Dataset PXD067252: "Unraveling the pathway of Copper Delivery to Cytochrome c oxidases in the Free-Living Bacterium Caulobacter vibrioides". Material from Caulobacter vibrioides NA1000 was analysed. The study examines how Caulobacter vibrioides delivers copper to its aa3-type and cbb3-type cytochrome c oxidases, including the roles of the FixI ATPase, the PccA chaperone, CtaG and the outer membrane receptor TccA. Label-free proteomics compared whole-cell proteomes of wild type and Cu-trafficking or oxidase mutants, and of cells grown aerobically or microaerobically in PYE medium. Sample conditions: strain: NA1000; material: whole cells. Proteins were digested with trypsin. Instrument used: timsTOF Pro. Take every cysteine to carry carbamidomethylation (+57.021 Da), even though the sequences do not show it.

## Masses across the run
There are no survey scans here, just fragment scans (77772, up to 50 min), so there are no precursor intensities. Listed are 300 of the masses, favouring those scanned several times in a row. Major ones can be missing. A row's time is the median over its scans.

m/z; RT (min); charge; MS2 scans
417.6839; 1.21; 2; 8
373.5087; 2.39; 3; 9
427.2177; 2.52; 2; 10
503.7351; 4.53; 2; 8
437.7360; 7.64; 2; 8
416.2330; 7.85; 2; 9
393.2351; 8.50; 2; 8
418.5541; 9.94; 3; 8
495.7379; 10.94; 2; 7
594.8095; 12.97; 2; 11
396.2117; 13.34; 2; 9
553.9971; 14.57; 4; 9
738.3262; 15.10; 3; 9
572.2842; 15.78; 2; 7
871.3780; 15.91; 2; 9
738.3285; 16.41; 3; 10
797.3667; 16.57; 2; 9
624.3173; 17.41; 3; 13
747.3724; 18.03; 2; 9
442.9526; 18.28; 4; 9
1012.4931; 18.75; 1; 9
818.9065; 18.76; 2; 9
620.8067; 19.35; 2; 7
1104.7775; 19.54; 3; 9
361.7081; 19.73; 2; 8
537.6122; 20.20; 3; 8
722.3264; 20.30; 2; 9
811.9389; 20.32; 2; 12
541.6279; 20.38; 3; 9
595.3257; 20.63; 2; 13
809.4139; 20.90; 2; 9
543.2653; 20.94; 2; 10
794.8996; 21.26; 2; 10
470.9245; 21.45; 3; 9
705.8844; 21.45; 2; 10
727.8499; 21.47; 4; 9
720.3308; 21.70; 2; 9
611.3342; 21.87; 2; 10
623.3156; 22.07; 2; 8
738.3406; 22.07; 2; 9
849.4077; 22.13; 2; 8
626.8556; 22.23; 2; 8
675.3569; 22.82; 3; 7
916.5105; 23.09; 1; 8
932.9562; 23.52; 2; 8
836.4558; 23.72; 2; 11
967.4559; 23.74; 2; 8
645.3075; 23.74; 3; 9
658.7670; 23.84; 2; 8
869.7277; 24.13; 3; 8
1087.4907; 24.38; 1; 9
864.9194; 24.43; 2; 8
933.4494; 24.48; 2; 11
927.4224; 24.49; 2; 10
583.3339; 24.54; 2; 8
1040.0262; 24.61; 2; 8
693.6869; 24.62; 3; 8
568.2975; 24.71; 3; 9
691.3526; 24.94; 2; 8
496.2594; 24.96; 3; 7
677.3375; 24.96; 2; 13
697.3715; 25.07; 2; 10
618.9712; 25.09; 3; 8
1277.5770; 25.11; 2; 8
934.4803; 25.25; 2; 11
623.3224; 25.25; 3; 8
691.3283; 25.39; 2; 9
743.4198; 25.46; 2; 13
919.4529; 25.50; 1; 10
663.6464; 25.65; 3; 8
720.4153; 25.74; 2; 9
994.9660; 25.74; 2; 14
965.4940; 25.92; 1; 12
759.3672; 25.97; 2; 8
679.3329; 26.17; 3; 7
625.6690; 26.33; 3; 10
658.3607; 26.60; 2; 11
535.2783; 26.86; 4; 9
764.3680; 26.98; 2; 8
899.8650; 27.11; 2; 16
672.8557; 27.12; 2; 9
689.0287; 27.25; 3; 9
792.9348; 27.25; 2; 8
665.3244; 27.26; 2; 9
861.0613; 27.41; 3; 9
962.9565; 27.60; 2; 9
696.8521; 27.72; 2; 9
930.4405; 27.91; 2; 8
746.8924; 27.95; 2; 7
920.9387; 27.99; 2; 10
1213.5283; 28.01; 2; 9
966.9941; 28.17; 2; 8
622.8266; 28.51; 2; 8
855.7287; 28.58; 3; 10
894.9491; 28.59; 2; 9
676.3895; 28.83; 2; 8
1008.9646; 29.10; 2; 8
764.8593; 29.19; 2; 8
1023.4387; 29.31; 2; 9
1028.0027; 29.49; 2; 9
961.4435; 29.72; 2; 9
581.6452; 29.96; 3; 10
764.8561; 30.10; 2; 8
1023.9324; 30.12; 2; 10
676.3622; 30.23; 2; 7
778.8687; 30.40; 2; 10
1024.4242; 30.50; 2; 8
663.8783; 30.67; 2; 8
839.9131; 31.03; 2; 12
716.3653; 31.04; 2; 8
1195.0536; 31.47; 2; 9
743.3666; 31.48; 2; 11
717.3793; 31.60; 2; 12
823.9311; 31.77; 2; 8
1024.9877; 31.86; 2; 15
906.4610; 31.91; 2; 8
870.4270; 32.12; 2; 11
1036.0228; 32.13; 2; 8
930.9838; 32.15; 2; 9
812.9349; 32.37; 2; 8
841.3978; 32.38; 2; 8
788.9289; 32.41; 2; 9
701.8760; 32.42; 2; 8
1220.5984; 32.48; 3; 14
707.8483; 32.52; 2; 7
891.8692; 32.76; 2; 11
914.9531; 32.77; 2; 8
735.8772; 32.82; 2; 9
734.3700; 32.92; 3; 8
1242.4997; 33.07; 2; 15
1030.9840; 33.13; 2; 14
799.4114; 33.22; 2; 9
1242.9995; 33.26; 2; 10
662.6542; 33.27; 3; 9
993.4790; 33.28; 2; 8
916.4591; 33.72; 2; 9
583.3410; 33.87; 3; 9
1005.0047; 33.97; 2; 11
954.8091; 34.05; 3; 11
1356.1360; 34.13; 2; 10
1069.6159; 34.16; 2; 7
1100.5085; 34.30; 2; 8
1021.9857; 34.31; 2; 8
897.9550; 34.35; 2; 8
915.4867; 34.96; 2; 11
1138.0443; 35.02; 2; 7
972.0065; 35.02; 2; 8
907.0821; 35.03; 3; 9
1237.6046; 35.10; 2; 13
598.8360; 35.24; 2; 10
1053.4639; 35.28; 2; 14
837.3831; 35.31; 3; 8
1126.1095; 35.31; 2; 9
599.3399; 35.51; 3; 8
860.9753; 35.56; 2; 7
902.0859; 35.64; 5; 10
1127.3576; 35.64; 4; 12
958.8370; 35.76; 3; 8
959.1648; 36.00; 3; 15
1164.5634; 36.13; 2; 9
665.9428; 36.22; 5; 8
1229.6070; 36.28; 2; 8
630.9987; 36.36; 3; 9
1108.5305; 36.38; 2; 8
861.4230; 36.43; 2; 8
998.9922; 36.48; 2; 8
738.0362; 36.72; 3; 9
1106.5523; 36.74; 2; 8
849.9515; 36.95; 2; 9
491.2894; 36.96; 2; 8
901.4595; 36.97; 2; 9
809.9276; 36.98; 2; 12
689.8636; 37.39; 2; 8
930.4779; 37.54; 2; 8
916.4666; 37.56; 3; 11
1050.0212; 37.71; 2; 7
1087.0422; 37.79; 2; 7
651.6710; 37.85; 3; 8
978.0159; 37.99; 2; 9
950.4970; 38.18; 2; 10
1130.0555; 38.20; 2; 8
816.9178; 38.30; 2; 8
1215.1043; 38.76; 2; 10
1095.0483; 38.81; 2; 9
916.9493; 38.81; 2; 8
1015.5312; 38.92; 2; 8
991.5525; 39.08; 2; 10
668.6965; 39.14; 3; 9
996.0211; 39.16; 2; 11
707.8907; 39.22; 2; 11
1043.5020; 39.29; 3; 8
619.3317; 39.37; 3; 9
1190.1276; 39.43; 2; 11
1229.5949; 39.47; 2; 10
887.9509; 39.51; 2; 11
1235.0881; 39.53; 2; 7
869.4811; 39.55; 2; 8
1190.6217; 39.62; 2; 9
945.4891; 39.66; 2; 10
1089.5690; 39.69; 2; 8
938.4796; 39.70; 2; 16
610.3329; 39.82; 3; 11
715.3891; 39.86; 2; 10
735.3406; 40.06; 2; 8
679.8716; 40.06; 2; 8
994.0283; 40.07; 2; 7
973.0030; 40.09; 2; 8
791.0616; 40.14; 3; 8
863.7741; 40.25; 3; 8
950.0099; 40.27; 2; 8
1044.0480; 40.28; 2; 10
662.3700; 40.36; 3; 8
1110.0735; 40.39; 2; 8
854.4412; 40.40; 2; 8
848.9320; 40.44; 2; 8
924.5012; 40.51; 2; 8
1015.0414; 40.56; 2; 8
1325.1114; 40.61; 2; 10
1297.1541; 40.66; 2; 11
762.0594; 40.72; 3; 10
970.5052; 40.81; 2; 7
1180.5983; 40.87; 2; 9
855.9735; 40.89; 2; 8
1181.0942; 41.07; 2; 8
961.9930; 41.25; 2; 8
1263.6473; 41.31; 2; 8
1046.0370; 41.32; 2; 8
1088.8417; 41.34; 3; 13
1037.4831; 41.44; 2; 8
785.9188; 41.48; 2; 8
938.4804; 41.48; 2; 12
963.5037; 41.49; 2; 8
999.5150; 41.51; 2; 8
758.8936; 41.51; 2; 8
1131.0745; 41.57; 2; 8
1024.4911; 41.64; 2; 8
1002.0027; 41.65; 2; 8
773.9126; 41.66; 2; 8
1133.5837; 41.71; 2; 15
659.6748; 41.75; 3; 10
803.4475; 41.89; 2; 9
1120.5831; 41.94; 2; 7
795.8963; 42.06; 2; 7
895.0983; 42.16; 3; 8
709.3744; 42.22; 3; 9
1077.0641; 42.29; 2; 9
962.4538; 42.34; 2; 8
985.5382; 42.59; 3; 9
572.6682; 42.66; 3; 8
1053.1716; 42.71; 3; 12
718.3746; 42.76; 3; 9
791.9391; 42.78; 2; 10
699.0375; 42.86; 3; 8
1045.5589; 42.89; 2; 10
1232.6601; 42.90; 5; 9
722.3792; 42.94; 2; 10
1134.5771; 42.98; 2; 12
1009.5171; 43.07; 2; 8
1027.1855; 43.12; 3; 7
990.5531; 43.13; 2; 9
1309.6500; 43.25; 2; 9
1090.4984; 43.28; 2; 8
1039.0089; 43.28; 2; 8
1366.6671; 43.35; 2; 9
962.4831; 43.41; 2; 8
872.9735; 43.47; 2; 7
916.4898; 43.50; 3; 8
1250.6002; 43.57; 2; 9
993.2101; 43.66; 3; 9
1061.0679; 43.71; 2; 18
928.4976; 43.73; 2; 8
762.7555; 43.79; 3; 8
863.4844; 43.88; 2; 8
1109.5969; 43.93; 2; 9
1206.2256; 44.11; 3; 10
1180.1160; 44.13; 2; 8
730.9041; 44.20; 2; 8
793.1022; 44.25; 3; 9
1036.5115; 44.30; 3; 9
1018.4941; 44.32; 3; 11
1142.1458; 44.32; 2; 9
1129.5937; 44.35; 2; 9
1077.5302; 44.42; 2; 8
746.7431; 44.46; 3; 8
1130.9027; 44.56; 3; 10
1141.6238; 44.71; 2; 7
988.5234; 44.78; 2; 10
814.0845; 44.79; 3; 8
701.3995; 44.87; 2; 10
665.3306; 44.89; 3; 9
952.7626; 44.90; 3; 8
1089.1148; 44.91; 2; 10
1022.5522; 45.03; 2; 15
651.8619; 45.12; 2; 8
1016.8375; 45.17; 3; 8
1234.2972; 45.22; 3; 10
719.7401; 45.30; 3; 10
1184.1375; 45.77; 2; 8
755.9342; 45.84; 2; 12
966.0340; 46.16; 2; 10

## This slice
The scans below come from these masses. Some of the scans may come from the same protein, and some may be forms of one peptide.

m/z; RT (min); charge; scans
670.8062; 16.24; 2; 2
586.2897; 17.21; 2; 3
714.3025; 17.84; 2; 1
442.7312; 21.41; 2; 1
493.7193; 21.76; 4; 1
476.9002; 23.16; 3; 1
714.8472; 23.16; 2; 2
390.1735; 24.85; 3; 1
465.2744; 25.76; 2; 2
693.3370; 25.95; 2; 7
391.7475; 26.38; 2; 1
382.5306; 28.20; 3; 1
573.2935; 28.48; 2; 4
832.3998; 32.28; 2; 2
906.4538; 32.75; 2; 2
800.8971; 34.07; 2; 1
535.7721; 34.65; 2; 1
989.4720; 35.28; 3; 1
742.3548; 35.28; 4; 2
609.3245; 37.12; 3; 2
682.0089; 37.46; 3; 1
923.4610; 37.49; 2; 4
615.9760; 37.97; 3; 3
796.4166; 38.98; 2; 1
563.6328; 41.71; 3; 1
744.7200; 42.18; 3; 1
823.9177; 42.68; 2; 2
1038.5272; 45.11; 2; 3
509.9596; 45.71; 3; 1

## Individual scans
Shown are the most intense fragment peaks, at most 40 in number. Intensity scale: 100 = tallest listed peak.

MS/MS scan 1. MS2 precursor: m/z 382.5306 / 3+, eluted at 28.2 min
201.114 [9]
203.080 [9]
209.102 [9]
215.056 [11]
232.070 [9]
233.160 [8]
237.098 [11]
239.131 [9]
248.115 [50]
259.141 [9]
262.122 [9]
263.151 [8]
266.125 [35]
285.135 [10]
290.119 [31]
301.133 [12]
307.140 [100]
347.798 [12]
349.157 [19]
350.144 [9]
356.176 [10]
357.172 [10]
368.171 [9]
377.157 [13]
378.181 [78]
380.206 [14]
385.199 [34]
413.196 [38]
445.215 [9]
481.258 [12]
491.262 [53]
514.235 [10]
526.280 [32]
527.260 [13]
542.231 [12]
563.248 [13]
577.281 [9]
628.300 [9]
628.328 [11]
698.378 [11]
Call: GAHFIELACK (99%)
Source protein: Methylcrotonyl-CoA carboxylase carboxyl transferase subunit (CCNA_02252, A0A0H3CBL1)
Assignments: 307.14 -> y2, 378.18 -> y3, 491.26 -> y4, 266.13 -> b3, 413.20 -> b4, 526.28 -> b5, 290.12 -> y2-NH3, 248.12 -> b3-H2O, 385.20 -> a4, 209.10 -> int(AH), 285.14 -> int(HF), 527.26 -> int(HFIE)

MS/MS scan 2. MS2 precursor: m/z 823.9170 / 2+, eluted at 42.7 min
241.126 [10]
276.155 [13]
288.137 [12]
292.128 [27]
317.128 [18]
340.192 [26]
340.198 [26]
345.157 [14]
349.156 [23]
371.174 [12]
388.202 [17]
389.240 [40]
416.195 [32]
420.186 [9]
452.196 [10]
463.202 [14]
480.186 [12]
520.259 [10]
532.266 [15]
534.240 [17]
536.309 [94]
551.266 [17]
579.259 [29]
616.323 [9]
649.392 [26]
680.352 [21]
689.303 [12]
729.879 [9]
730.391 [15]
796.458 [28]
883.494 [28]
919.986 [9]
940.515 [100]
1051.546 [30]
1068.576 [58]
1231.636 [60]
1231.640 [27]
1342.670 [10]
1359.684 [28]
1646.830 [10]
Call: GMVGAYQGSFIFLEK (99%)
Source protein: Lipoprotein (CCNA_01534, A0A0H3C865)
Assignments: 276.16 -> y2, 389.24 -> y3, 536.31 -> y4, 649.39 -> y5, 796.46 -> y6, 883.49 -> y7, 940.52 -> y8, 1068.58 -> y9, 1231.64 -> y10, 616.32 -> y10²⁺, 1359.68 -> y12, 680.35 -> y12²⁺, 729.88 -> y13²⁺, 288.14 -> b3, 345.16 -> b4, 416.20 -> b5, 579.26 -> b6, 1051.55 -> y9-NH3, 1342.67 -> y12-NH3, 689.30 -> b7-H2O, 388.20 -> a5, 551.27 -> a6, 1646.83 -> precursor, 292.13 -> int(YQ), 420.19 -> int(GAYQ)

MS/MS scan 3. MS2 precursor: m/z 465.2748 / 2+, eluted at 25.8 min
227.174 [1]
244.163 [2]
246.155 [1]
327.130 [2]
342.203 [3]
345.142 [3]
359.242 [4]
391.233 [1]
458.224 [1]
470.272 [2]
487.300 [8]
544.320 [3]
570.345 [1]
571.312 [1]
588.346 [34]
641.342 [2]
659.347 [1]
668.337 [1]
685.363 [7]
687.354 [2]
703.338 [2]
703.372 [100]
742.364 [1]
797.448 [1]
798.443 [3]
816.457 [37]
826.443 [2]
Call: ILDTQIAR (99%)
Source protein: TolQ protein (tolQ, A0A0H3CBC4)
Assignments: 246.16 -> y2, 359.24 -> y3, 487.30 -> y4, 588.35 -> y5, 703.37 -> y6, 816.46 -> y7, 227.17 -> b2, 342.20 -> b3, 571.31 -> b5, 470.27 -> y4-NH3, 570.35 -> y5-H2O, 685.36 -> y6-H2O, 798.44 -> y7-H2O, 327.13 -> int(DTQ-H2O), 345.14 -> int(DTQ), 458.22 -> int(LDTQ)

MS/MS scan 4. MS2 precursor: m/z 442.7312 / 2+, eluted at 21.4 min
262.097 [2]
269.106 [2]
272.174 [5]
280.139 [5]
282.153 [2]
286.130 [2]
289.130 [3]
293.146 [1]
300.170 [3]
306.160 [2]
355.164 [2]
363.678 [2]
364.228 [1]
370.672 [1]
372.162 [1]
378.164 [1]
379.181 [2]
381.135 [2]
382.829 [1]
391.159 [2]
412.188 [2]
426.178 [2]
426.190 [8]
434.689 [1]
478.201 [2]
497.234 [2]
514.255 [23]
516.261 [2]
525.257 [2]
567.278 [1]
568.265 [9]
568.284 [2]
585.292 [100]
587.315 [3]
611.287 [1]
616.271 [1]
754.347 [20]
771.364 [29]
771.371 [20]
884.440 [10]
Call: IWAAHMR (99%)
Source protein: Vegetatible incompatibility protein HET-E-1 (CCNA_00326, A0A0H3C517)
Assignments: 306.16 -> y2, 514.26 -> y4, 585.29 -> y5, 293.15 -> y5²⁺, 771.37 -> y6, 300.17 -> b2, 289.13 -> y2-NH3, 426.19 -> y3-NH3, 568.27 -> y5-NH3, 754.35 -> y6-NH3, 272.17 -> a2, 269.11 -> int(HM), 280.14 -> int(AAH)

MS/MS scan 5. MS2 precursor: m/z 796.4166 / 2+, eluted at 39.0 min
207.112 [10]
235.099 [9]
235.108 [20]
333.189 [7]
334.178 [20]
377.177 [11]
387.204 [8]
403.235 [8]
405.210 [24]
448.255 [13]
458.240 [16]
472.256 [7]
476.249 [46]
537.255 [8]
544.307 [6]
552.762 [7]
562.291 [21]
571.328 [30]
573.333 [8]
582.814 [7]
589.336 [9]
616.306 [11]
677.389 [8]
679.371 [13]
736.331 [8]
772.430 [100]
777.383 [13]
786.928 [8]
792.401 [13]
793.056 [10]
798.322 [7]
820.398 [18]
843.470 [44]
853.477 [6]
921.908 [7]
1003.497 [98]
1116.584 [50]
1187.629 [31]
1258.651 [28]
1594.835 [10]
Call: SFVAALCAPITGASAR (99%)
Source protein: Ubiquinol oxidase subunit 2 (qoxA, A0A0H3C994)
Assignments: 333.19 -> y3, 562.29 -> y6, 772.43 -> y8, 843.47 -> y9, 1003.50 -> y10, 1116.58 -> y11, 1187.63 -> y12, 1258.65 -> y13, 679.37 -> y14²⁺, 235.11 -> b2, 334.18 -> b3, 405.21 -> b4, 476.25 -> b5, 589.34 -> b6, 820.40 -> b8, 387.20 -> b4-H2O, 458.24 -> b5-H2O, 571.33 -> b6-H2O, 207.11 -> a2, 448.26 -> a5

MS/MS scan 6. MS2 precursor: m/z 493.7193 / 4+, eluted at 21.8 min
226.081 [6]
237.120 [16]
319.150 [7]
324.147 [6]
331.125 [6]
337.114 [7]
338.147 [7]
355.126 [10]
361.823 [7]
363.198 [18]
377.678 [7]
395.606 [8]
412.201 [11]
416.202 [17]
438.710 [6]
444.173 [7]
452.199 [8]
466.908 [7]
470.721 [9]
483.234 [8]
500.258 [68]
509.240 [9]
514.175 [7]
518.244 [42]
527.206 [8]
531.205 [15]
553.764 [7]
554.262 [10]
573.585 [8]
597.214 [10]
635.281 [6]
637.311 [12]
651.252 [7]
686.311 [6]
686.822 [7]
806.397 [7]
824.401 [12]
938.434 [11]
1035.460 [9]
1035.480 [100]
Call: ASNEEATYAPDWHHSTR (99%)
Source protein: Ubiquinol oxidase subunit 2 (qoxA, A0A0H3C994)
Assignments: 363.20 -> y3, 500.26 -> y4, 637.31 -> y5, 412.20 -> y6²⁺, 938.43 -> y7, 1035.48 -> y8, 518.24 -> y8²⁺, 553.76 -> y9²⁺, 635.28 -> y10²⁺, 531.21 -> b5, 483.23 -> y4-NH3, 509.24 -> y8-H2O²⁺, 514.18 -> b5-NH3, 324.15 -> int(WH), 331.13 -> int(SNE), 444.17 -> int(NEEA)

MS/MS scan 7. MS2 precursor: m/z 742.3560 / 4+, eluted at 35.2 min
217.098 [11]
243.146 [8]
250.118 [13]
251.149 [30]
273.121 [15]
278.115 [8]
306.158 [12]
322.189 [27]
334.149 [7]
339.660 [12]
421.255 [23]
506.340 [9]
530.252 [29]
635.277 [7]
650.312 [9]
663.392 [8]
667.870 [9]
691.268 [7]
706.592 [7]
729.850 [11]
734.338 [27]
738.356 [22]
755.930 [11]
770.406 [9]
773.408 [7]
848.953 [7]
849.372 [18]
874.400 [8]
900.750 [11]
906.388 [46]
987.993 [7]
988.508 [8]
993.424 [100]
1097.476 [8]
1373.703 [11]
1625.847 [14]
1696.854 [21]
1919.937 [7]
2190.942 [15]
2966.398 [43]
Call: LHAVINKPGQFEGFSANYSGDGFSHMR (99%)
Source protein: Ubiquinol oxidase subunit 2 (qoxA, A0A0H3C994)
Assignments: 306.16 -> y2, 530.25 -> y4, 734.34 -> y6, 849.37 -> y7, 906.39 -> y8, 993.42 -> y9, 2190.94 -> y20, 251.15 -> b2, 322.19 -> b3, 421.26 -> b4, 667.87 -> b12²⁺, 1625.85 -> b15, 1696.85 -> b16, 848.95 -> b16²⁺, 2966.40 -> precursor, 243.15 -> int(NK), 250.12 -> int(NY-CO), 273.12 -> int(SAN), 278.12 -> int(NY)

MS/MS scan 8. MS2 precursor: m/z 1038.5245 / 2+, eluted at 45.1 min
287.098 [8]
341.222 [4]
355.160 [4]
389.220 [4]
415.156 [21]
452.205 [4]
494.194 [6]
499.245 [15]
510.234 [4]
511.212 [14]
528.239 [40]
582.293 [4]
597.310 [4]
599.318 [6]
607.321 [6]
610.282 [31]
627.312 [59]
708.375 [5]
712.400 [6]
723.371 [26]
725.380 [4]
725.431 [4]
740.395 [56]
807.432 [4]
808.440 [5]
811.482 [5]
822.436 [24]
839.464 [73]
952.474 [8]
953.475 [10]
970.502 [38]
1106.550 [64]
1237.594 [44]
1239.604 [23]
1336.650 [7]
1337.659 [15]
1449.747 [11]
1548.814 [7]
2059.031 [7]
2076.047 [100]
Call: NGDQIVLVMPSDVTFAVDR (99%)
Source protein: Outer membrane protein (CCNA_00201, A0A0H3C5D4)
Assignments: 389.22 -> y3, 607.32 -> y5, 708.38 -> y6, 807.43 -> y7, 1106.55 -> y10, 1237.59 -> y11, 1336.65 -> y12, 1449.75 -> y13, 725.38 -> y13²⁺, 1548.81 -> y14, 287.10 -> b3, 415.16 -> b4, 528.24 -> b5, 627.31 -> b6, 740.40 -> b7, 839.46 -> b8, 970.50 -> b9, 510.23 -> b5-H2O, 511.21 -> b5-NH3, 610.28 -> b6-NH3, 723.37 -> b7-NH3, 822.44 -> b8-NH3, 953.48 -> b9-NH3, 599.32 -> a6, 712.40 -> a7, 2076.05 -> precursor, 341.22 -> int(QIV)

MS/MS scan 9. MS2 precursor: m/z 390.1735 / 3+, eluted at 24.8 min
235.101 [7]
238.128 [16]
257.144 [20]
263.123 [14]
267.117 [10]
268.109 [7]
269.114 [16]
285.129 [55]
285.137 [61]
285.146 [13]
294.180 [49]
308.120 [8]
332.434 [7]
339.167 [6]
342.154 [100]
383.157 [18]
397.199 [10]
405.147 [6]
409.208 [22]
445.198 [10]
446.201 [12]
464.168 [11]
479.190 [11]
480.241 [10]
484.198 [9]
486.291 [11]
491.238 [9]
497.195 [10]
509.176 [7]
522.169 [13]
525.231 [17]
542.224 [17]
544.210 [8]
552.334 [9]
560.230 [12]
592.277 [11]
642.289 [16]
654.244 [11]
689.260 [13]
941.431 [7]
Call: FHGMSEADFK (99%)
Source protein: Ubiquinol oxidase subunit 2 (qoxA, A0A0H3C994)
Assignments: 294.18 -> y2, 409.21 -> y3, 480.24 -> y4, 285.14 -> b2, 342.15 -> b3, 560.23 -> b5, 689.26 -> b6, 542.22 -> b5-H2O, 257.14 -> a2

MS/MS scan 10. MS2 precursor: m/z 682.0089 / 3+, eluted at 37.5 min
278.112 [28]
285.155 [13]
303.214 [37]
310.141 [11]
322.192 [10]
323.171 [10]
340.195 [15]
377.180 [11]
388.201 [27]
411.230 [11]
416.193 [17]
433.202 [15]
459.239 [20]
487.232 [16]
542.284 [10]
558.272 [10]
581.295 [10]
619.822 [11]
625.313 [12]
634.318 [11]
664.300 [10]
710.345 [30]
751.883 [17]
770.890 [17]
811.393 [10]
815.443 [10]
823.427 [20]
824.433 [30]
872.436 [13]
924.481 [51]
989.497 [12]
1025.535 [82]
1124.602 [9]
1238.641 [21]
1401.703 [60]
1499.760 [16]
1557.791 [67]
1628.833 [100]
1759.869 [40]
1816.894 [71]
Call: GGLGMAGVYNVTTLEYDKR (99%)
Source protein: Ubiquinol oxidase subunit 2 (qoxA, A0A0H3C994)
Assignments: 303.21 -> y2, 581.30 -> y4, 710.35 -> y5, 823.43 -> y6, 924.48 -> y7, 1025.54 -> y8, 1124.60 -> y9, 1238.64 -> y10, 619.82 -> y10²⁺, 1401.70 -> y11, 1557.79 -> y13, 1628.83 -> y14, 1759.87 -> y15, 1816.89 -> y16, 285.16 -> b4, 416.19 -> b5, 487.23 -> b6, 770.89 -> y13-NH3²⁺, 625.31 -> b8-H2O, 388.20 -> a5, 459.24 -> a6, 278.11 -> int(YN), 377.18 -> int(VYN)

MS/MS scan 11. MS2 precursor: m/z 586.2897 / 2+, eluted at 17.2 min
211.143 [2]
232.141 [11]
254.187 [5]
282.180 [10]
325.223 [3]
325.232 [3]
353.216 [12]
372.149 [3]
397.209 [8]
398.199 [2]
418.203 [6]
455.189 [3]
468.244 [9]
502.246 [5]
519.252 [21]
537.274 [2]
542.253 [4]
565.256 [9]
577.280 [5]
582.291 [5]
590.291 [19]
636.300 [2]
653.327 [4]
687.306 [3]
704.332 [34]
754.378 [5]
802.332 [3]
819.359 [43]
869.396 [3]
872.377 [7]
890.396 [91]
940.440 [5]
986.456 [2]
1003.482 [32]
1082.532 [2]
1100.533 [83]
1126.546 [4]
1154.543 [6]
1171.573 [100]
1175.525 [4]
Call: APIADNATADGR (99%)
Source protein: Outer membrane protein (CCNA_00201, A0A0H3C5D4)
Assignments: 232.14 -> y2, 418.20 -> y4, 519.25 -> y5, 590.29 -> y6, 704.33 -> y7, 819.36 -> y8, 890.40 -> y9, 1003.48 -> y10, 502.25 -> y10²⁺, 1100.53 -> y11, 282.18 -> b3, 353.22 -> b4, 468.24 -> b5, 582.29 -> b6, 653.33 -> b7, 754.38 -> b8, 940.44 -> b10, 687.31 -> y7-NH3, 802.33 -> y8-NH3, 872.38 -> y9-H2O, 986.46 -> y10-NH3, 1082.53 -> y11-H2O, 542.25 -> y11-NH3²⁺, 565.26 -> b6-NH3, 636.30 -> b7-NH3, 254.19 -> a3, 325.22 -> a4, 577.28 -> precursor-H2O²⁺, 1171.57 -> precursor, 211.14 -> int(PI), 372.15 -> int(ADNA), 397.21 -> int(PIAD)

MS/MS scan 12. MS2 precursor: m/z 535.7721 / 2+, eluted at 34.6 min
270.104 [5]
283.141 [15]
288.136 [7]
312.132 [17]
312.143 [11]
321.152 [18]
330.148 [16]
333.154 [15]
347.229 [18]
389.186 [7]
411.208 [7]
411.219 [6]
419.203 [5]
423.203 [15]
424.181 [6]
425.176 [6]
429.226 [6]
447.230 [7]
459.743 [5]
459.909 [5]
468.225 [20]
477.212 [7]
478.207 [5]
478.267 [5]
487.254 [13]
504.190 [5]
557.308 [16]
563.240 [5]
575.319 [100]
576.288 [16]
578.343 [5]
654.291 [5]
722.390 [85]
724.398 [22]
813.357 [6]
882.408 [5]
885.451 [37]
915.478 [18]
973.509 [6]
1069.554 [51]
Call: GGAYFPMTVK (99%)
Source protein: Methylcrotonyl-CoA carboxylase carboxyl transferase subunit (CCNA_02252, A0A0H3CBL1)
Assignments: 347.23 -> y3, 478.27 -> y4, 575.32 -> y5, 722.39 -> y6, 885.45 -> y7, 557.31 -> y5-H2O, 478.21 -> b5-H2O, 330.15 -> int(PMT), 477.21 -> int(FPMT)

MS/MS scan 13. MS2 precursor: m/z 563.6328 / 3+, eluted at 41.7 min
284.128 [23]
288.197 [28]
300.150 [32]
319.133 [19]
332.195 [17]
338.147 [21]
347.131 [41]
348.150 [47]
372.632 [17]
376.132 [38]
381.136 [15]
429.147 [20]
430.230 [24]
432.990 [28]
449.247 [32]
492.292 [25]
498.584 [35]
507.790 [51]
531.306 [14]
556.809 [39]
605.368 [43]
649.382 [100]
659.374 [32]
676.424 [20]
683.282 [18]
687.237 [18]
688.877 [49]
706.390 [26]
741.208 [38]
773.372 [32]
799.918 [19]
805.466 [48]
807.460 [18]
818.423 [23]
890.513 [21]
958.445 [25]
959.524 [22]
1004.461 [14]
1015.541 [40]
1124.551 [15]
Call: GGYDALVHAEAVAFLR (90%)
Source protein: SAM-dependent methyltransferase (CCNA_02530, A0A0H3CA07)
Assignments: 605.37 -> y5, 676.42 -> y6, 805.47 -> y7, 556.81 -> y10²⁺, 706.39 -> y13²⁺, 430.23 -> y8-NH3²⁺

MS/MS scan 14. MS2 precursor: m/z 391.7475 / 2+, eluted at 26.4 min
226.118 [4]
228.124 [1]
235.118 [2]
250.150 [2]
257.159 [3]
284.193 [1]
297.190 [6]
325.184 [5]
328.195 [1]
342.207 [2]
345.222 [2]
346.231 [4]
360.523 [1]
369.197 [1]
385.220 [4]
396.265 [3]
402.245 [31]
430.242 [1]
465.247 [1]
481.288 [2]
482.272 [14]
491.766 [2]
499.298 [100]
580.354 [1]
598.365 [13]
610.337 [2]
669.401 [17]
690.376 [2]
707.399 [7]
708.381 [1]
Call: LAVPGAVR (99%)
Source protein: Lipoprotein (CCNA_01534, A0A0H3C865)
Assignments: 345.22 -> y3, 402.25 -> y4, 499.30 -> y5, 250.15 -> y5²⁺, 598.37 -> y6, 669.40 -> y7, 284.19 -> b3, 257.16 -> y2-NH3, 328.20 -> y3-NH3, 385.22 -> y4-NH3, 482.27 -> y5-NH3, 226.12 -> int(PGA), 325.18 -> int(AVPG)

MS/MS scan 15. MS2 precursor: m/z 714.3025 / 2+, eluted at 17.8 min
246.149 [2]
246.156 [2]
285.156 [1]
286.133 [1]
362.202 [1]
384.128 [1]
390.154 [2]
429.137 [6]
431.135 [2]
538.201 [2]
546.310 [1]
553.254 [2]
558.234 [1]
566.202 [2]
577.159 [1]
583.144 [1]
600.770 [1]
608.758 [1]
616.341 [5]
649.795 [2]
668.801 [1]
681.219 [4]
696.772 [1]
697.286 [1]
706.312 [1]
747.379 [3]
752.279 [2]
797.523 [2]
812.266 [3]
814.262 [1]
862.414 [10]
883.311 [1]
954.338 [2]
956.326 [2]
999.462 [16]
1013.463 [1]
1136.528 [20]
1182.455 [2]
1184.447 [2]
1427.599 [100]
Call: MCHHDMAAIDAR (99%)
Source protein: Ubiquinol oxidase subunit 2 (qoxA, A0A0H3C994)
Assignments: 246.16 -> y2, 616.34 -> y6, 747.38 -> y7, 862.41 -> y8, 999.46 -> y9, 1136.53 -> y10, 429.14 -> b3, 566.20 -> b4, 681.22 -> b5, 812.27 -> b6, 883.31 -> b7, 954.34 -> b8, 1182.46 -> b10, 538.20 -> a4, 1427.60 -> precursor, 390.15 -> int(HHD)

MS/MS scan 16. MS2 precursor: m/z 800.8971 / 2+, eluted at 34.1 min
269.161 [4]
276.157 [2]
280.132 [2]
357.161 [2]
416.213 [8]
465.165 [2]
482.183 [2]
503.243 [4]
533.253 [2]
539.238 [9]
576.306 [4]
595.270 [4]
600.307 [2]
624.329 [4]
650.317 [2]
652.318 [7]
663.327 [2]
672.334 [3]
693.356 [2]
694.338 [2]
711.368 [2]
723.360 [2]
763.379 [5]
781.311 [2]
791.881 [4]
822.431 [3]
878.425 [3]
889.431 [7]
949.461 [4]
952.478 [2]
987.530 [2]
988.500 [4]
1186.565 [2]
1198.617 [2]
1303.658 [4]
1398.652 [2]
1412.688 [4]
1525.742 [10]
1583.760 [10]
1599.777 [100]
Call: WAGSHIAVEFSPDGK (99%)
Source protein: Vegetatible incompatibility protein HET-E-1 (CCNA_00326, A0A0H3C517)
Assignments: 416.21 -> y4, 503.24 -> y5, 650.32 -> y6, 878.43 -> y8, 949.46 -> y9, 600.31 -> y11²⁺, 672.33 -> y13²⁺, 539.24 -> b5, 652.32 -> b6, 723.36 -> b7, 822.43 -> b8, 663.33 -> y13-H2O²⁺, 624.33 -> a6, 791.88 -> precursor-H2O²⁺

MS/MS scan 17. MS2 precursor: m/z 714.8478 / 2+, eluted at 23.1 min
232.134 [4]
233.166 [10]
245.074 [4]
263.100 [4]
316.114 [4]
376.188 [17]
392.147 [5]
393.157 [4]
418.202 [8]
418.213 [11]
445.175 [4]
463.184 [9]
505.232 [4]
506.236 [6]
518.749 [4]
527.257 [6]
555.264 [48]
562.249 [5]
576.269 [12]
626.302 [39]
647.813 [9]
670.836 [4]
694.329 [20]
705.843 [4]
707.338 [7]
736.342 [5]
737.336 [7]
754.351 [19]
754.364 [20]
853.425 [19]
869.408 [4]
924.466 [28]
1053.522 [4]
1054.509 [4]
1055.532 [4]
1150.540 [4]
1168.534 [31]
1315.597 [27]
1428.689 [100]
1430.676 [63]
Call: IFDEAVQAHGEGR (99%)
Source protein: SAM-dependent methyltransferase (CCNA_02530, A0A0H3CA07)
Assignments: 418.20 -> y4, 555.26 -> y5, 626.30 -> y6, 754.36 -> y7, 853.43 -> y8, 924.47 -> y9, 1053.52 -> y10, 527.26 -> y10²⁺, 1168.53 -> y11, 1315.60 -> y12, 376.19 -> b3, 505.23 -> b4, 576.27 -> b5, 736.34 -> y7-H2O, 737.34 -> y7-NH3, 418.21 -> y8-H2O²⁺, 518.75 -> y10-NH3²⁺, 1150.54 -> y11-H2O, 233.17 -> a2, 705.84 -> precursor-H2O²⁺, 1428.69 -> precursor, 316.11 -> int(DEA), 392.15 -> int(FDE), 463.18 -> int(FDEA)

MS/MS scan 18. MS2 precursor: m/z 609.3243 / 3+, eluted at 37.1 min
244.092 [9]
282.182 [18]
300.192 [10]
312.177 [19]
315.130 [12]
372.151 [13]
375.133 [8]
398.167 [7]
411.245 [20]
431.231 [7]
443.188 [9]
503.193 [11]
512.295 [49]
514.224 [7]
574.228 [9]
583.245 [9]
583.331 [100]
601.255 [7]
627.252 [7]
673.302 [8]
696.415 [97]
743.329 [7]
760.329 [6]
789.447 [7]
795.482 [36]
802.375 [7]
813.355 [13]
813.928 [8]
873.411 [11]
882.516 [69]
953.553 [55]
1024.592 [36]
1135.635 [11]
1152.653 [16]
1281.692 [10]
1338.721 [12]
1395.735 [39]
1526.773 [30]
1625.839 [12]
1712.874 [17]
Call: ISVMGGEQAASVLATVHR (99%)
Source protein: Methylcrotonyl-CoA carboxylase carboxyl transferase subunit (CCNA_02252, A0A0H3CBL1)
Assignments: 312.18 -> y2, 411.25 -> y3, 512.30 -> y4, 583.33 -> y5, 696.42 -> y6, 795.48 -> y7, 882.52 -> y8, 953.55 -> y9, 1024.59 -> y10, 1152.65 -> y11, 1281.69 -> y12, 1338.72 -> y13, 1395.74 -> y14, 1526.77 -> y15, 1625.84 -> y16, 1712.87 -> y17, 300.19 -> b3, 431.23 -> b4, 802.38 -> b8, 873.41 -> b9, 282.18 -> b3-H2O, 244.09 -> int(GGE), 315.13 -> int(GEQ), 372.15 -> int(GGEQ), 375.13 -> int(MGGE)

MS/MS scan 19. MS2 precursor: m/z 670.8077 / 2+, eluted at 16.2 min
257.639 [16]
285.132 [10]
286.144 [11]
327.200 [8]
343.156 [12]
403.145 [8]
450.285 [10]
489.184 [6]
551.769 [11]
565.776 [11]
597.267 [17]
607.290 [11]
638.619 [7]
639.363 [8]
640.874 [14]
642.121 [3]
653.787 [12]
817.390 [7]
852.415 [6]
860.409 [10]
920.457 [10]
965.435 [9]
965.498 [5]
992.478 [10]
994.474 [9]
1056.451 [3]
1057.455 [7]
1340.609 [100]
Call: FHGM[+15.9949]SEADFKR (90%)
Source protein: Ubiquinol oxidase subunit 2 (qoxA, A0A0H3C994)
Assignments: 852.42 -> y7, 597.27 -> y10²⁺, 285.13 -> b2, 489.18 -> b4, 992.48 -> y9-CH4SO

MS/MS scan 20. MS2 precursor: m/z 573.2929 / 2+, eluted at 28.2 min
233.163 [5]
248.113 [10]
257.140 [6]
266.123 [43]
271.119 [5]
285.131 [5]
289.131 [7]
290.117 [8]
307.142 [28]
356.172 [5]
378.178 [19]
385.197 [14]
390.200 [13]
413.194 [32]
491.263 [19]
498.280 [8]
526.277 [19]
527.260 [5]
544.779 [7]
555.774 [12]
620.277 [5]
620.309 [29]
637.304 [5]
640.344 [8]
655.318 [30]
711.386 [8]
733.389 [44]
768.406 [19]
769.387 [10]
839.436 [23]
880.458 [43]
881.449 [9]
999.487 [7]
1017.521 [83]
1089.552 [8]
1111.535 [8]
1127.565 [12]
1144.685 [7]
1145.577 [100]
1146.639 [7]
The same neutral mass as scan 1, at another charge and at about the same time. The peaks in common include scan 1's b3, b4, b5, y2, y3 and y4.
Call: GAHFIELACK (99%)
Source protein: Methylcrotonyl-CoA carboxylase carboxyl transferase subunit (CCNA_02252, A0A0H3CBL1)
Assignments: 307.14 -> y2, 378.18 -> y3, 491.26 -> y4, 620.31 -> y5, 733.39 -> y6, 880.46 -> y7, 1017.52 -> y8, 544.78 -> y9²⁺, 266.12 -> b3, 413.19 -> b4, 526.28 -> b5, 655.32 -> b6, 768.41 -> b7, 839.44 -> b8, 289.13 -> y2-H2O, 290.12 -> y2-NH3, 248.11 -> b3-H2O, 637.30 -> b6-H2O, 385.20 -> a4, 498.28 -> a5, 1145.58 -> precursor, 356.17 -> int(AHF), 390.20 -> int(FIE), 527.26 -> int(HFIE)

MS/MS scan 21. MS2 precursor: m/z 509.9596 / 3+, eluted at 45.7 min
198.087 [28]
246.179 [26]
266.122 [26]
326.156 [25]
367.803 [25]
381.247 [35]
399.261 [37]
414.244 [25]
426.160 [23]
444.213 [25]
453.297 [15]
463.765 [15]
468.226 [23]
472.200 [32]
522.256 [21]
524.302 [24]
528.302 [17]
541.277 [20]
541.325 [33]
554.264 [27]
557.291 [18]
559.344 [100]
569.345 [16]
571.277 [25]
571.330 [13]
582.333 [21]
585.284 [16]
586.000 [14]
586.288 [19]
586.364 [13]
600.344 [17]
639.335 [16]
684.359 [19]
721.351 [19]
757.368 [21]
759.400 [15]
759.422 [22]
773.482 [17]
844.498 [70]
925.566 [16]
Call: IEGGEVVATLIAEVK (90%)
Source protein: Vegetatible incompatibility protein HET-E-1 (CCNA_00326, A0A0H3C517)
Assignments: 246.18 -> y2, 559.34 -> y5, 773.48 -> y7, 844.50 -> y8, 585.28 -> b6, 684.36 -> b7, 541.33 -> y5-H2O, 414.24 -> y8-NH3²⁺, 925.57 -> y9-H2O, 557.29 -> a6, 399.26 -> int(ATLI)

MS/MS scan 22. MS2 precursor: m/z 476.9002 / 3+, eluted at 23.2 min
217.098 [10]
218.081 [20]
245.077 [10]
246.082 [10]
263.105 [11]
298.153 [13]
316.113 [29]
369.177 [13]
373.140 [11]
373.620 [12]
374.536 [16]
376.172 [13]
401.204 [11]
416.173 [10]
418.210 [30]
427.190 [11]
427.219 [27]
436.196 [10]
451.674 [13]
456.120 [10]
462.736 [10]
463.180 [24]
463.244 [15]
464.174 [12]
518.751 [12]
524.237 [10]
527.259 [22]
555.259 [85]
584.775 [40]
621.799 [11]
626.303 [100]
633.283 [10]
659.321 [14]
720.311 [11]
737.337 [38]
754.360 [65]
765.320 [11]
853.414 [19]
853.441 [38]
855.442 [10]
The same neutral mass as scan 17, at another charge and at about the same time. The peaks in common include scan 17's y4, y5, y6, y7, y8 and y10²⁺.
Call: IFDEAVQAHGEGR (99%)
Source protein: SAM-dependent methyltransferase (CCNA_02530, A0A0H3CA07)
Assignments: 418.21 -> y4, 555.26 -> y5, 626.30 -> y6, 754.36 -> y7, 853.41 -> y8, 427.22 -> y8²⁺, 462.74 -> y9²⁺, 527.26 -> y10²⁺, 584.78 -> y11²⁺, 737.34 -> y7-NH3, 369.18 -> y7-NH3²⁺, 518.75 -> y10-NH3²⁺, 245.08 -> int(DE), 263.11 -> int(FD), 316.11 -> int(DEA)

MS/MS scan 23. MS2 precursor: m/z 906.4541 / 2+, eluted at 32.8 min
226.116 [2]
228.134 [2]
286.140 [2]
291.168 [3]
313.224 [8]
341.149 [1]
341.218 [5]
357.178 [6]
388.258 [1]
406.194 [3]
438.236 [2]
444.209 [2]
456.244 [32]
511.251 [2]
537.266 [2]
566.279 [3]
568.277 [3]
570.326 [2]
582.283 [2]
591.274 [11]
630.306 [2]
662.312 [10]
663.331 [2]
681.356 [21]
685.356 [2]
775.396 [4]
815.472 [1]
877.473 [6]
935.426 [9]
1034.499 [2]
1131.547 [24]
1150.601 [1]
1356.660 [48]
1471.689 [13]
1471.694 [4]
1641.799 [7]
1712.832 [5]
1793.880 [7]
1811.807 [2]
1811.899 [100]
Call: VAGIDPQPVCIAGQDSGK (99%)
Source protein: Vegetatible incompatibility protein HET-E-1 (CCNA_00326, A0A0H3C517)
Assignments: 291.17 -> y3, 406.19 -> y4, 591.27 -> y6, 662.31 -> y7, 775.40 -> y8, 935.43 -> y9, 1034.50 -> y10, 1131.55 -> y11, 566.28 -> y11²⁺, 630.31 -> y12²⁺, 1356.66 -> y13, 1471.69 -> y14, 1641.80 -> y16, 1712.83 -> y17, 228.13 -> b3, 341.22 -> b4, 456.24 -> b5, 681.36 -> b7, 877.47 -> b9, 1150.60 -> b11, 438.24 -> b5-H2O, 313.22 -> a4, 1811.90 -> precursor, 286.14 -> int(GID), 357.18 -> int(AGID)

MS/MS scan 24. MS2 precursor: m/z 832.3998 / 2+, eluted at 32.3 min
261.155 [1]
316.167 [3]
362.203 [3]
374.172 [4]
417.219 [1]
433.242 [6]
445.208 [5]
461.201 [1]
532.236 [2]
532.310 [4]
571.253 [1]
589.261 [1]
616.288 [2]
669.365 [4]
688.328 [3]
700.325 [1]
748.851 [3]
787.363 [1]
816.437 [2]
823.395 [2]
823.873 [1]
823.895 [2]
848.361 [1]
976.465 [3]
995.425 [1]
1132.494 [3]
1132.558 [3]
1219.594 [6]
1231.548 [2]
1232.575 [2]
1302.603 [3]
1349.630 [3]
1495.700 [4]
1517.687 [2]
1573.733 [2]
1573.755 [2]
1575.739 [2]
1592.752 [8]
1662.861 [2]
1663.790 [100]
Call: APFESGVCFHVATNK (99%)
Source protein: Lipoprotein (CCNA_01534, A0A0H3C865)
Assignments: 261.16 -> y2, 362.20 -> y3, 433.24 -> y4, 532.31 -> y5, 669.37 -> y6, 816.44 -> y7, 976.47 -> y8, 1132.56 -> y10, 1219.59 -> y11, 1495.70 -> y13, 1592.75 -> y14, 316.17 -> b3, 445.21 -> b4, 532.24 -> b5, 589.26 -> b6, 688.33 -> b7, 848.36 -> b8, 995.43 -> b9, 1132.49 -> b10, 1231.55 -> b11, 616.29 -> b11²⁺, 1302.60 -> b12, 1517.69 -> b14, 1575.74 -> y14-NH3, 571.25 -> b6-H2O, 823.40 -> precursor-H2O²⁺, 823.90 -> precursor-NH3²⁺, 1663.79 -> precursor, 374.17 -> int(PFE), 461.20 -> int(PFES)

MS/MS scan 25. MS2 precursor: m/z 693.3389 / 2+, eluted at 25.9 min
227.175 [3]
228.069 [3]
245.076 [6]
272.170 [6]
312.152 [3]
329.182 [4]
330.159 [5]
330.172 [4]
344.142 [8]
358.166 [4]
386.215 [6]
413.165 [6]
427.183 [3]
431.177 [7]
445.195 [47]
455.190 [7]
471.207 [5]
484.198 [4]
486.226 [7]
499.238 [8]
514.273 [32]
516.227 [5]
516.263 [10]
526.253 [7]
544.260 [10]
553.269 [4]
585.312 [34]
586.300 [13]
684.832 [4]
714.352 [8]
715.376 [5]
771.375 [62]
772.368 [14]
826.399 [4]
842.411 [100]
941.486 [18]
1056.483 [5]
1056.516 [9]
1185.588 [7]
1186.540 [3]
Call: SLEDVAGEAGANPR (99%)
Source protein: TolQ protein (tolQ, A0A0H3CBC4)
Assignments: 272.17 -> y2, 386.22 -> y3, 514.27 -> y5, 585.31 -> y6, 714.35 -> y7, 771.38 -> y8, 842.41 -> y9, 941.49 -> y10, 1056.52 -> y11, 330.17 -> b3, 445.20 -> b4, 544.26 -> b5, 312.15 -> b3-H2O, 427.18 -> b4-H2O, 526.25 -> b5-H2O, 516.26 -> a5, 684.83 -> precursor-NH3²⁺, 245.08 -> int(ED)

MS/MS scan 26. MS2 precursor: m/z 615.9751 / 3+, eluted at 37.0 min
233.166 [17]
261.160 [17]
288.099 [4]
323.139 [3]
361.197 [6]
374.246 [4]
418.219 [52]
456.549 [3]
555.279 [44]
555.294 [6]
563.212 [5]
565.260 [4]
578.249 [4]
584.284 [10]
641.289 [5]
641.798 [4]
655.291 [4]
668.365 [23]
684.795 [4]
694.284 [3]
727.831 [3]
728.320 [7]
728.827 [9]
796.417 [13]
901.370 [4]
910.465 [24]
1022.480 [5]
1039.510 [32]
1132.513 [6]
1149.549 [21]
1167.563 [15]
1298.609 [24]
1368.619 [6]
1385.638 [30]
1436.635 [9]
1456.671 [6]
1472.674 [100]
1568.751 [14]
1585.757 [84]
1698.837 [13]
Call: FLISSMQENQLHGWR (99%)
Source protein: Vegetatible incompatibility protein HET-E-1 (CCNA_00326, A0A0H3C517)
Assignments: 361.20 -> y2, 418.22 -> y3, 555.28 -> y4, 668.37 -> y5, 796.42 -> y6, 910.47 -> y7, 1039.51 -> y8, 1167.56 -> y9, 584.28 -> y9²⁺, 1298.61 -> y10, 1385.64 -> y11, 1472.67 -> y12, 1585.76 -> y13, 1698.84 -> y14, 261.16 -> b2, 374.25 -> b3, 1022.48 -> y8-NH3, 1149.55 -> y9-H2O, 641.29 -> y10-NH3²⁺, 1368.62 -> y11-NH3, 727.83 -> y12-H2O²⁺, 728.32 -> y12-NH3²⁺, 233.17 -> a2, 728.83 -> y12-NH3²⁺ isotope

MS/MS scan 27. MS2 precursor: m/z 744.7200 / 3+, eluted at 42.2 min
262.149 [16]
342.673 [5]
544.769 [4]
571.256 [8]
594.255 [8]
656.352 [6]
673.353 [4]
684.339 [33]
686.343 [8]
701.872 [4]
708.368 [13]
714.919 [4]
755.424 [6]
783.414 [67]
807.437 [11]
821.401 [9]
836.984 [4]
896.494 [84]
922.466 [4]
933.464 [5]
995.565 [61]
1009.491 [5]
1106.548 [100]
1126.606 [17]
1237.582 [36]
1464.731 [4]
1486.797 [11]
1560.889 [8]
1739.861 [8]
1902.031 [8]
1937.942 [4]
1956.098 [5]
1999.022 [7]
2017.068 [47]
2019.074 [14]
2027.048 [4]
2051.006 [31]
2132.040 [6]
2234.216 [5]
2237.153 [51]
Against scan 8, this peptide measures about 156.10 Da heavier. The peaks in common include scan 8's y6, y7, y10 and y11. Moved by the same mass: that scan's b4 to 571.26 (b5 here), b5 to 684.34 (b6 here), b6 to 783.41 (b7 here), b7 to 896.49 (b8 here), b8 to 995.57 (b9 here).
Call: RNGDQIVLVMPSDVTFAVDR (99%)
Source protein: Outer membrane protein (CCNA_00201, A0A0H3C5D4)
Assignments: 708.37 -> y6, 807.44 -> y7, 922.47 -> y8, 1009.49 -> y9, 1106.55 -> y10, 1237.58 -> y11, 571.26 -> b5, 684.34 -> b6, 342.67 -> b6²⁺, 783.41 -> b7, 896.49 -> b8, 995.57 -> b9, 1126.61 -> b10, 544.77 -> y10-H2O²⁺, 656.35 -> a6

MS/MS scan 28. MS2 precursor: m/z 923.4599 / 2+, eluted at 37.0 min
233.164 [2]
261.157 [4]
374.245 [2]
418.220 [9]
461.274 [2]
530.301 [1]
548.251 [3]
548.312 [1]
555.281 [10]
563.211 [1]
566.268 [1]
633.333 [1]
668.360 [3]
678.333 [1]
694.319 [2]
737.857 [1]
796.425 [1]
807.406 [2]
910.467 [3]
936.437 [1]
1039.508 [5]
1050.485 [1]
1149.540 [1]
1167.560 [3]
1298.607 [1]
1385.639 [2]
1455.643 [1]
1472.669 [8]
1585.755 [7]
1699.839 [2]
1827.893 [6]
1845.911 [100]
Same neutral mass as scan 26, at another charge and at about the same time. Shared peaks include that scan's y6, y7, y8, y9, y10, y11, y12 and y13.
Call: FLISSMQENQLHGWR (99%)
Source protein: Vegetatible incompatibility protein HET-E-1 (CCNA_00326, A0A0H3C517)
Assignments: 418.22 -> y3, 555.28 -> y4, 668.36 -> y5, 796.43 -> y6, 910.47 -> y7, 1039.51 -> y8, 1167.56 -> y9, 1298.61 -> y10, 1385.64 -> y11, 1472.67 -> y12, 1585.76 -> y13, 261.16 -> b2, 374.25 -> b3, 461.27 -> b4, 548.31 -> b5, 807.41 -> b7, 936.44 -> b8, 1050.49 -> b9, 1149.54 -> y9-H2O, 1455.64 -> y12-NH3, 530.30 -> b5-H2O, 233.16 -> a2, 1845.91 -> precursor

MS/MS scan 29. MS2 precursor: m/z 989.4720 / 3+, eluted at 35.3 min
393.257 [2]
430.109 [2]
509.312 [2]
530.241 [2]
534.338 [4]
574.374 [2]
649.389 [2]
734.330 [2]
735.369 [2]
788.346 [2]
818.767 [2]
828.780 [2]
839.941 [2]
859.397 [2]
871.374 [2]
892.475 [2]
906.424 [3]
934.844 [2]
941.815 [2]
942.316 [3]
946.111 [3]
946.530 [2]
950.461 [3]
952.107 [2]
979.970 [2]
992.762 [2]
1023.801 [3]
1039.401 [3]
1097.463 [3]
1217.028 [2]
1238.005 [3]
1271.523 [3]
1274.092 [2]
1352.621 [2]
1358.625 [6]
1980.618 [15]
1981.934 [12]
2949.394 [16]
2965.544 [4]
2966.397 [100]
Call: LHAVINKPGQFEGFSANYSGDGFSHMR (60%)
Source protein: Ubiquinol oxidase subunit 2 (qoxA, A0A0H3C994), if the peptide is right
Assignments: 530.24 -> y4, 734.33 -> y6, 788.35 -> y14²⁺, 1217.03 -> y22²⁺, 1358.63 -> y25²⁺, 534.34 -> b5, 839.94 -> b16-H2O²⁺, 2966.40 -> precursor

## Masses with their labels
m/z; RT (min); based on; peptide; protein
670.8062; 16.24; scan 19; FHGM[+15.9949]SEADFKR; qoxA
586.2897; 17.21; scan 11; APIADNATADGR; Outer membrane protein (A0A0H3C5D4)
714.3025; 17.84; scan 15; MCHHDMAAIDAR; qoxA
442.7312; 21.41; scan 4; IWAAHMR; Vegetatible incompatibility protein HET-E-1 (A0A0H3C517)
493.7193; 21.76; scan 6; ASNEEATYAPDWHHSTR; qoxA
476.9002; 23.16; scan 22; IFDEAVQAHGEGR; SAM-dependent methyltransferase (A0A0H3CA07)
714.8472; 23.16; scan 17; IFDEAVQAHGEGR; SAM-dependent methyltransferase (A0A0H3CA07)
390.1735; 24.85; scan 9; FHGMSEADFK; qoxA
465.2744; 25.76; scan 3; ILDTQIAR; tolQ
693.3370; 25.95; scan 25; SLEDVAGEAGANPR; tolQ
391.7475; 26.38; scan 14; LAVPGAVR; Lipoprotein (A0A0H3C865)
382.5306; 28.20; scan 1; GAHFIELACK; Methylcrotonyl-CoA carboxylase carboxyl transferase subunit (A0A0H3CBL1)
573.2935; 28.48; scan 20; GAHFIELACK; Methylcrotonyl-CoA carboxylase carboxyl transferase subunit (A0A0H3CBL1)
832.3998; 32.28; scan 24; APFESGVCFHVATNK; Lipoprotein (A0A0H3C865)
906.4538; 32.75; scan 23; VAGIDPQPVCIAGQDSGK; Vegetatible incompatibility protein HET-E-1 (A0A0H3C517)
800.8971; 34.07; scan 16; WAGSHIAVEFSPDGK; Vegetatible incompatibility protein HET-E-1 (A0A0H3C517)
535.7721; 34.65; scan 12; GGAYFPMTVK; Methylcrotonyl-CoA carboxylase carboxyl transferase subunit (A0A0H3CBL1)
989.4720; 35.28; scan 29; LHAVINKPGQFEGFSANYSGDGFSHMR (uncertain); qoxA, if the peptide is right
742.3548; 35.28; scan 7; LHAVINKPGQFEGFSANYSGDGFSHMR; qoxA
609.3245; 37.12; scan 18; ISVMGGEQAASVLATVHR; Methylcrotonyl-CoA carboxylase carboxyl transferase subunit (A0A0H3CBL1)
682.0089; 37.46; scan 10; GGLGMAGVYNVTTLEYDKR; qoxA
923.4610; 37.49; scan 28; FLISSMQENQLHGWR; Vegetatible incompatibility protein HET-E-1 (A0A0H3C517)
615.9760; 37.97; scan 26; FLISSMQENQLHGWR; Vegetatible incompatibility protein HET-E-1 (A0A0H3C517)
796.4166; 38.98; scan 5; SFVAALCAPITGASAR; qoxA
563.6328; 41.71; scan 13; GGYDALVHAEAVAFLR; SAM-dependent methyltransferase (A0A0H3CA07)
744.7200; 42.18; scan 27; RNGDQIVLVMPSDVTFAVDR; Outer membrane protein (A0A0H3C5D4)
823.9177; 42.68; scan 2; GMVGAYQGSFIFLEK; Lipoprotein (A0A0H3C865)
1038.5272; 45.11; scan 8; NGDQIVLVMPSDVTFAVDR; Outer membrane protein (A0A0H3C5D4)
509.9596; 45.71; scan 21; IEGGEVVATLIAEVK; Vegetatible incompatibility protein HET-E-1 (A0A0H3C517)

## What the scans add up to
- Scans 1, 12, 18 and 20: 3 peptides of Methylcrotonyl-CoA carboxylase carboxyl transferase subunit (CCNA_02252, A0A0H3CBL1). These scans cover residues 114-123, 356-365 and 442-459 of its 530 residues.
- Scans 2, 14 and 24: 3 peptides of Lipoprotein (CCNA_01534, A0A0H3C865). These scans cover residues 27-41, 81-95 and 120-127 of its 132 residues.
- Scans 3 and 25: 2 peptides of TolQ protein (tolQ, A0A0H3CBC4). These scans cover residues 67-80 and 118-125 of its 232 residues.
- Scans 4, 16, 21, 23, 26 and 28: 5 peptides of Vegetatible incompatibility protein HET-E-1 (CCNA_00326, A0A0H3C517). These scans cover residues 77-91, 172-201 and 267-291 of its 343 residues.
- Scans 5, 6, 7, 9, 10, 15 and 19: 7 peptides of Ubiquinol oxidase subunit 2 (qoxA, A0A0H3C994). These scans cover residues 75-91, 205-231, 234-244, 297-327 and 338-353 of its 353 residues. Scan 29 may belong here too.
- Scans 8, 11 and 27: 3 peptides of Outer membrane protein (CCNA_00201, A0A0H3C5D4). These scans cover residues 106-125 and 201-212 of its 226 residues.
- Scans 13, 17 and 22: 2 peptides of SAM-dependent methyltransferase (CCNA_02530, A0A0H3CA07). These scans cover residues 9-21 and 282-297 of its 401 residues.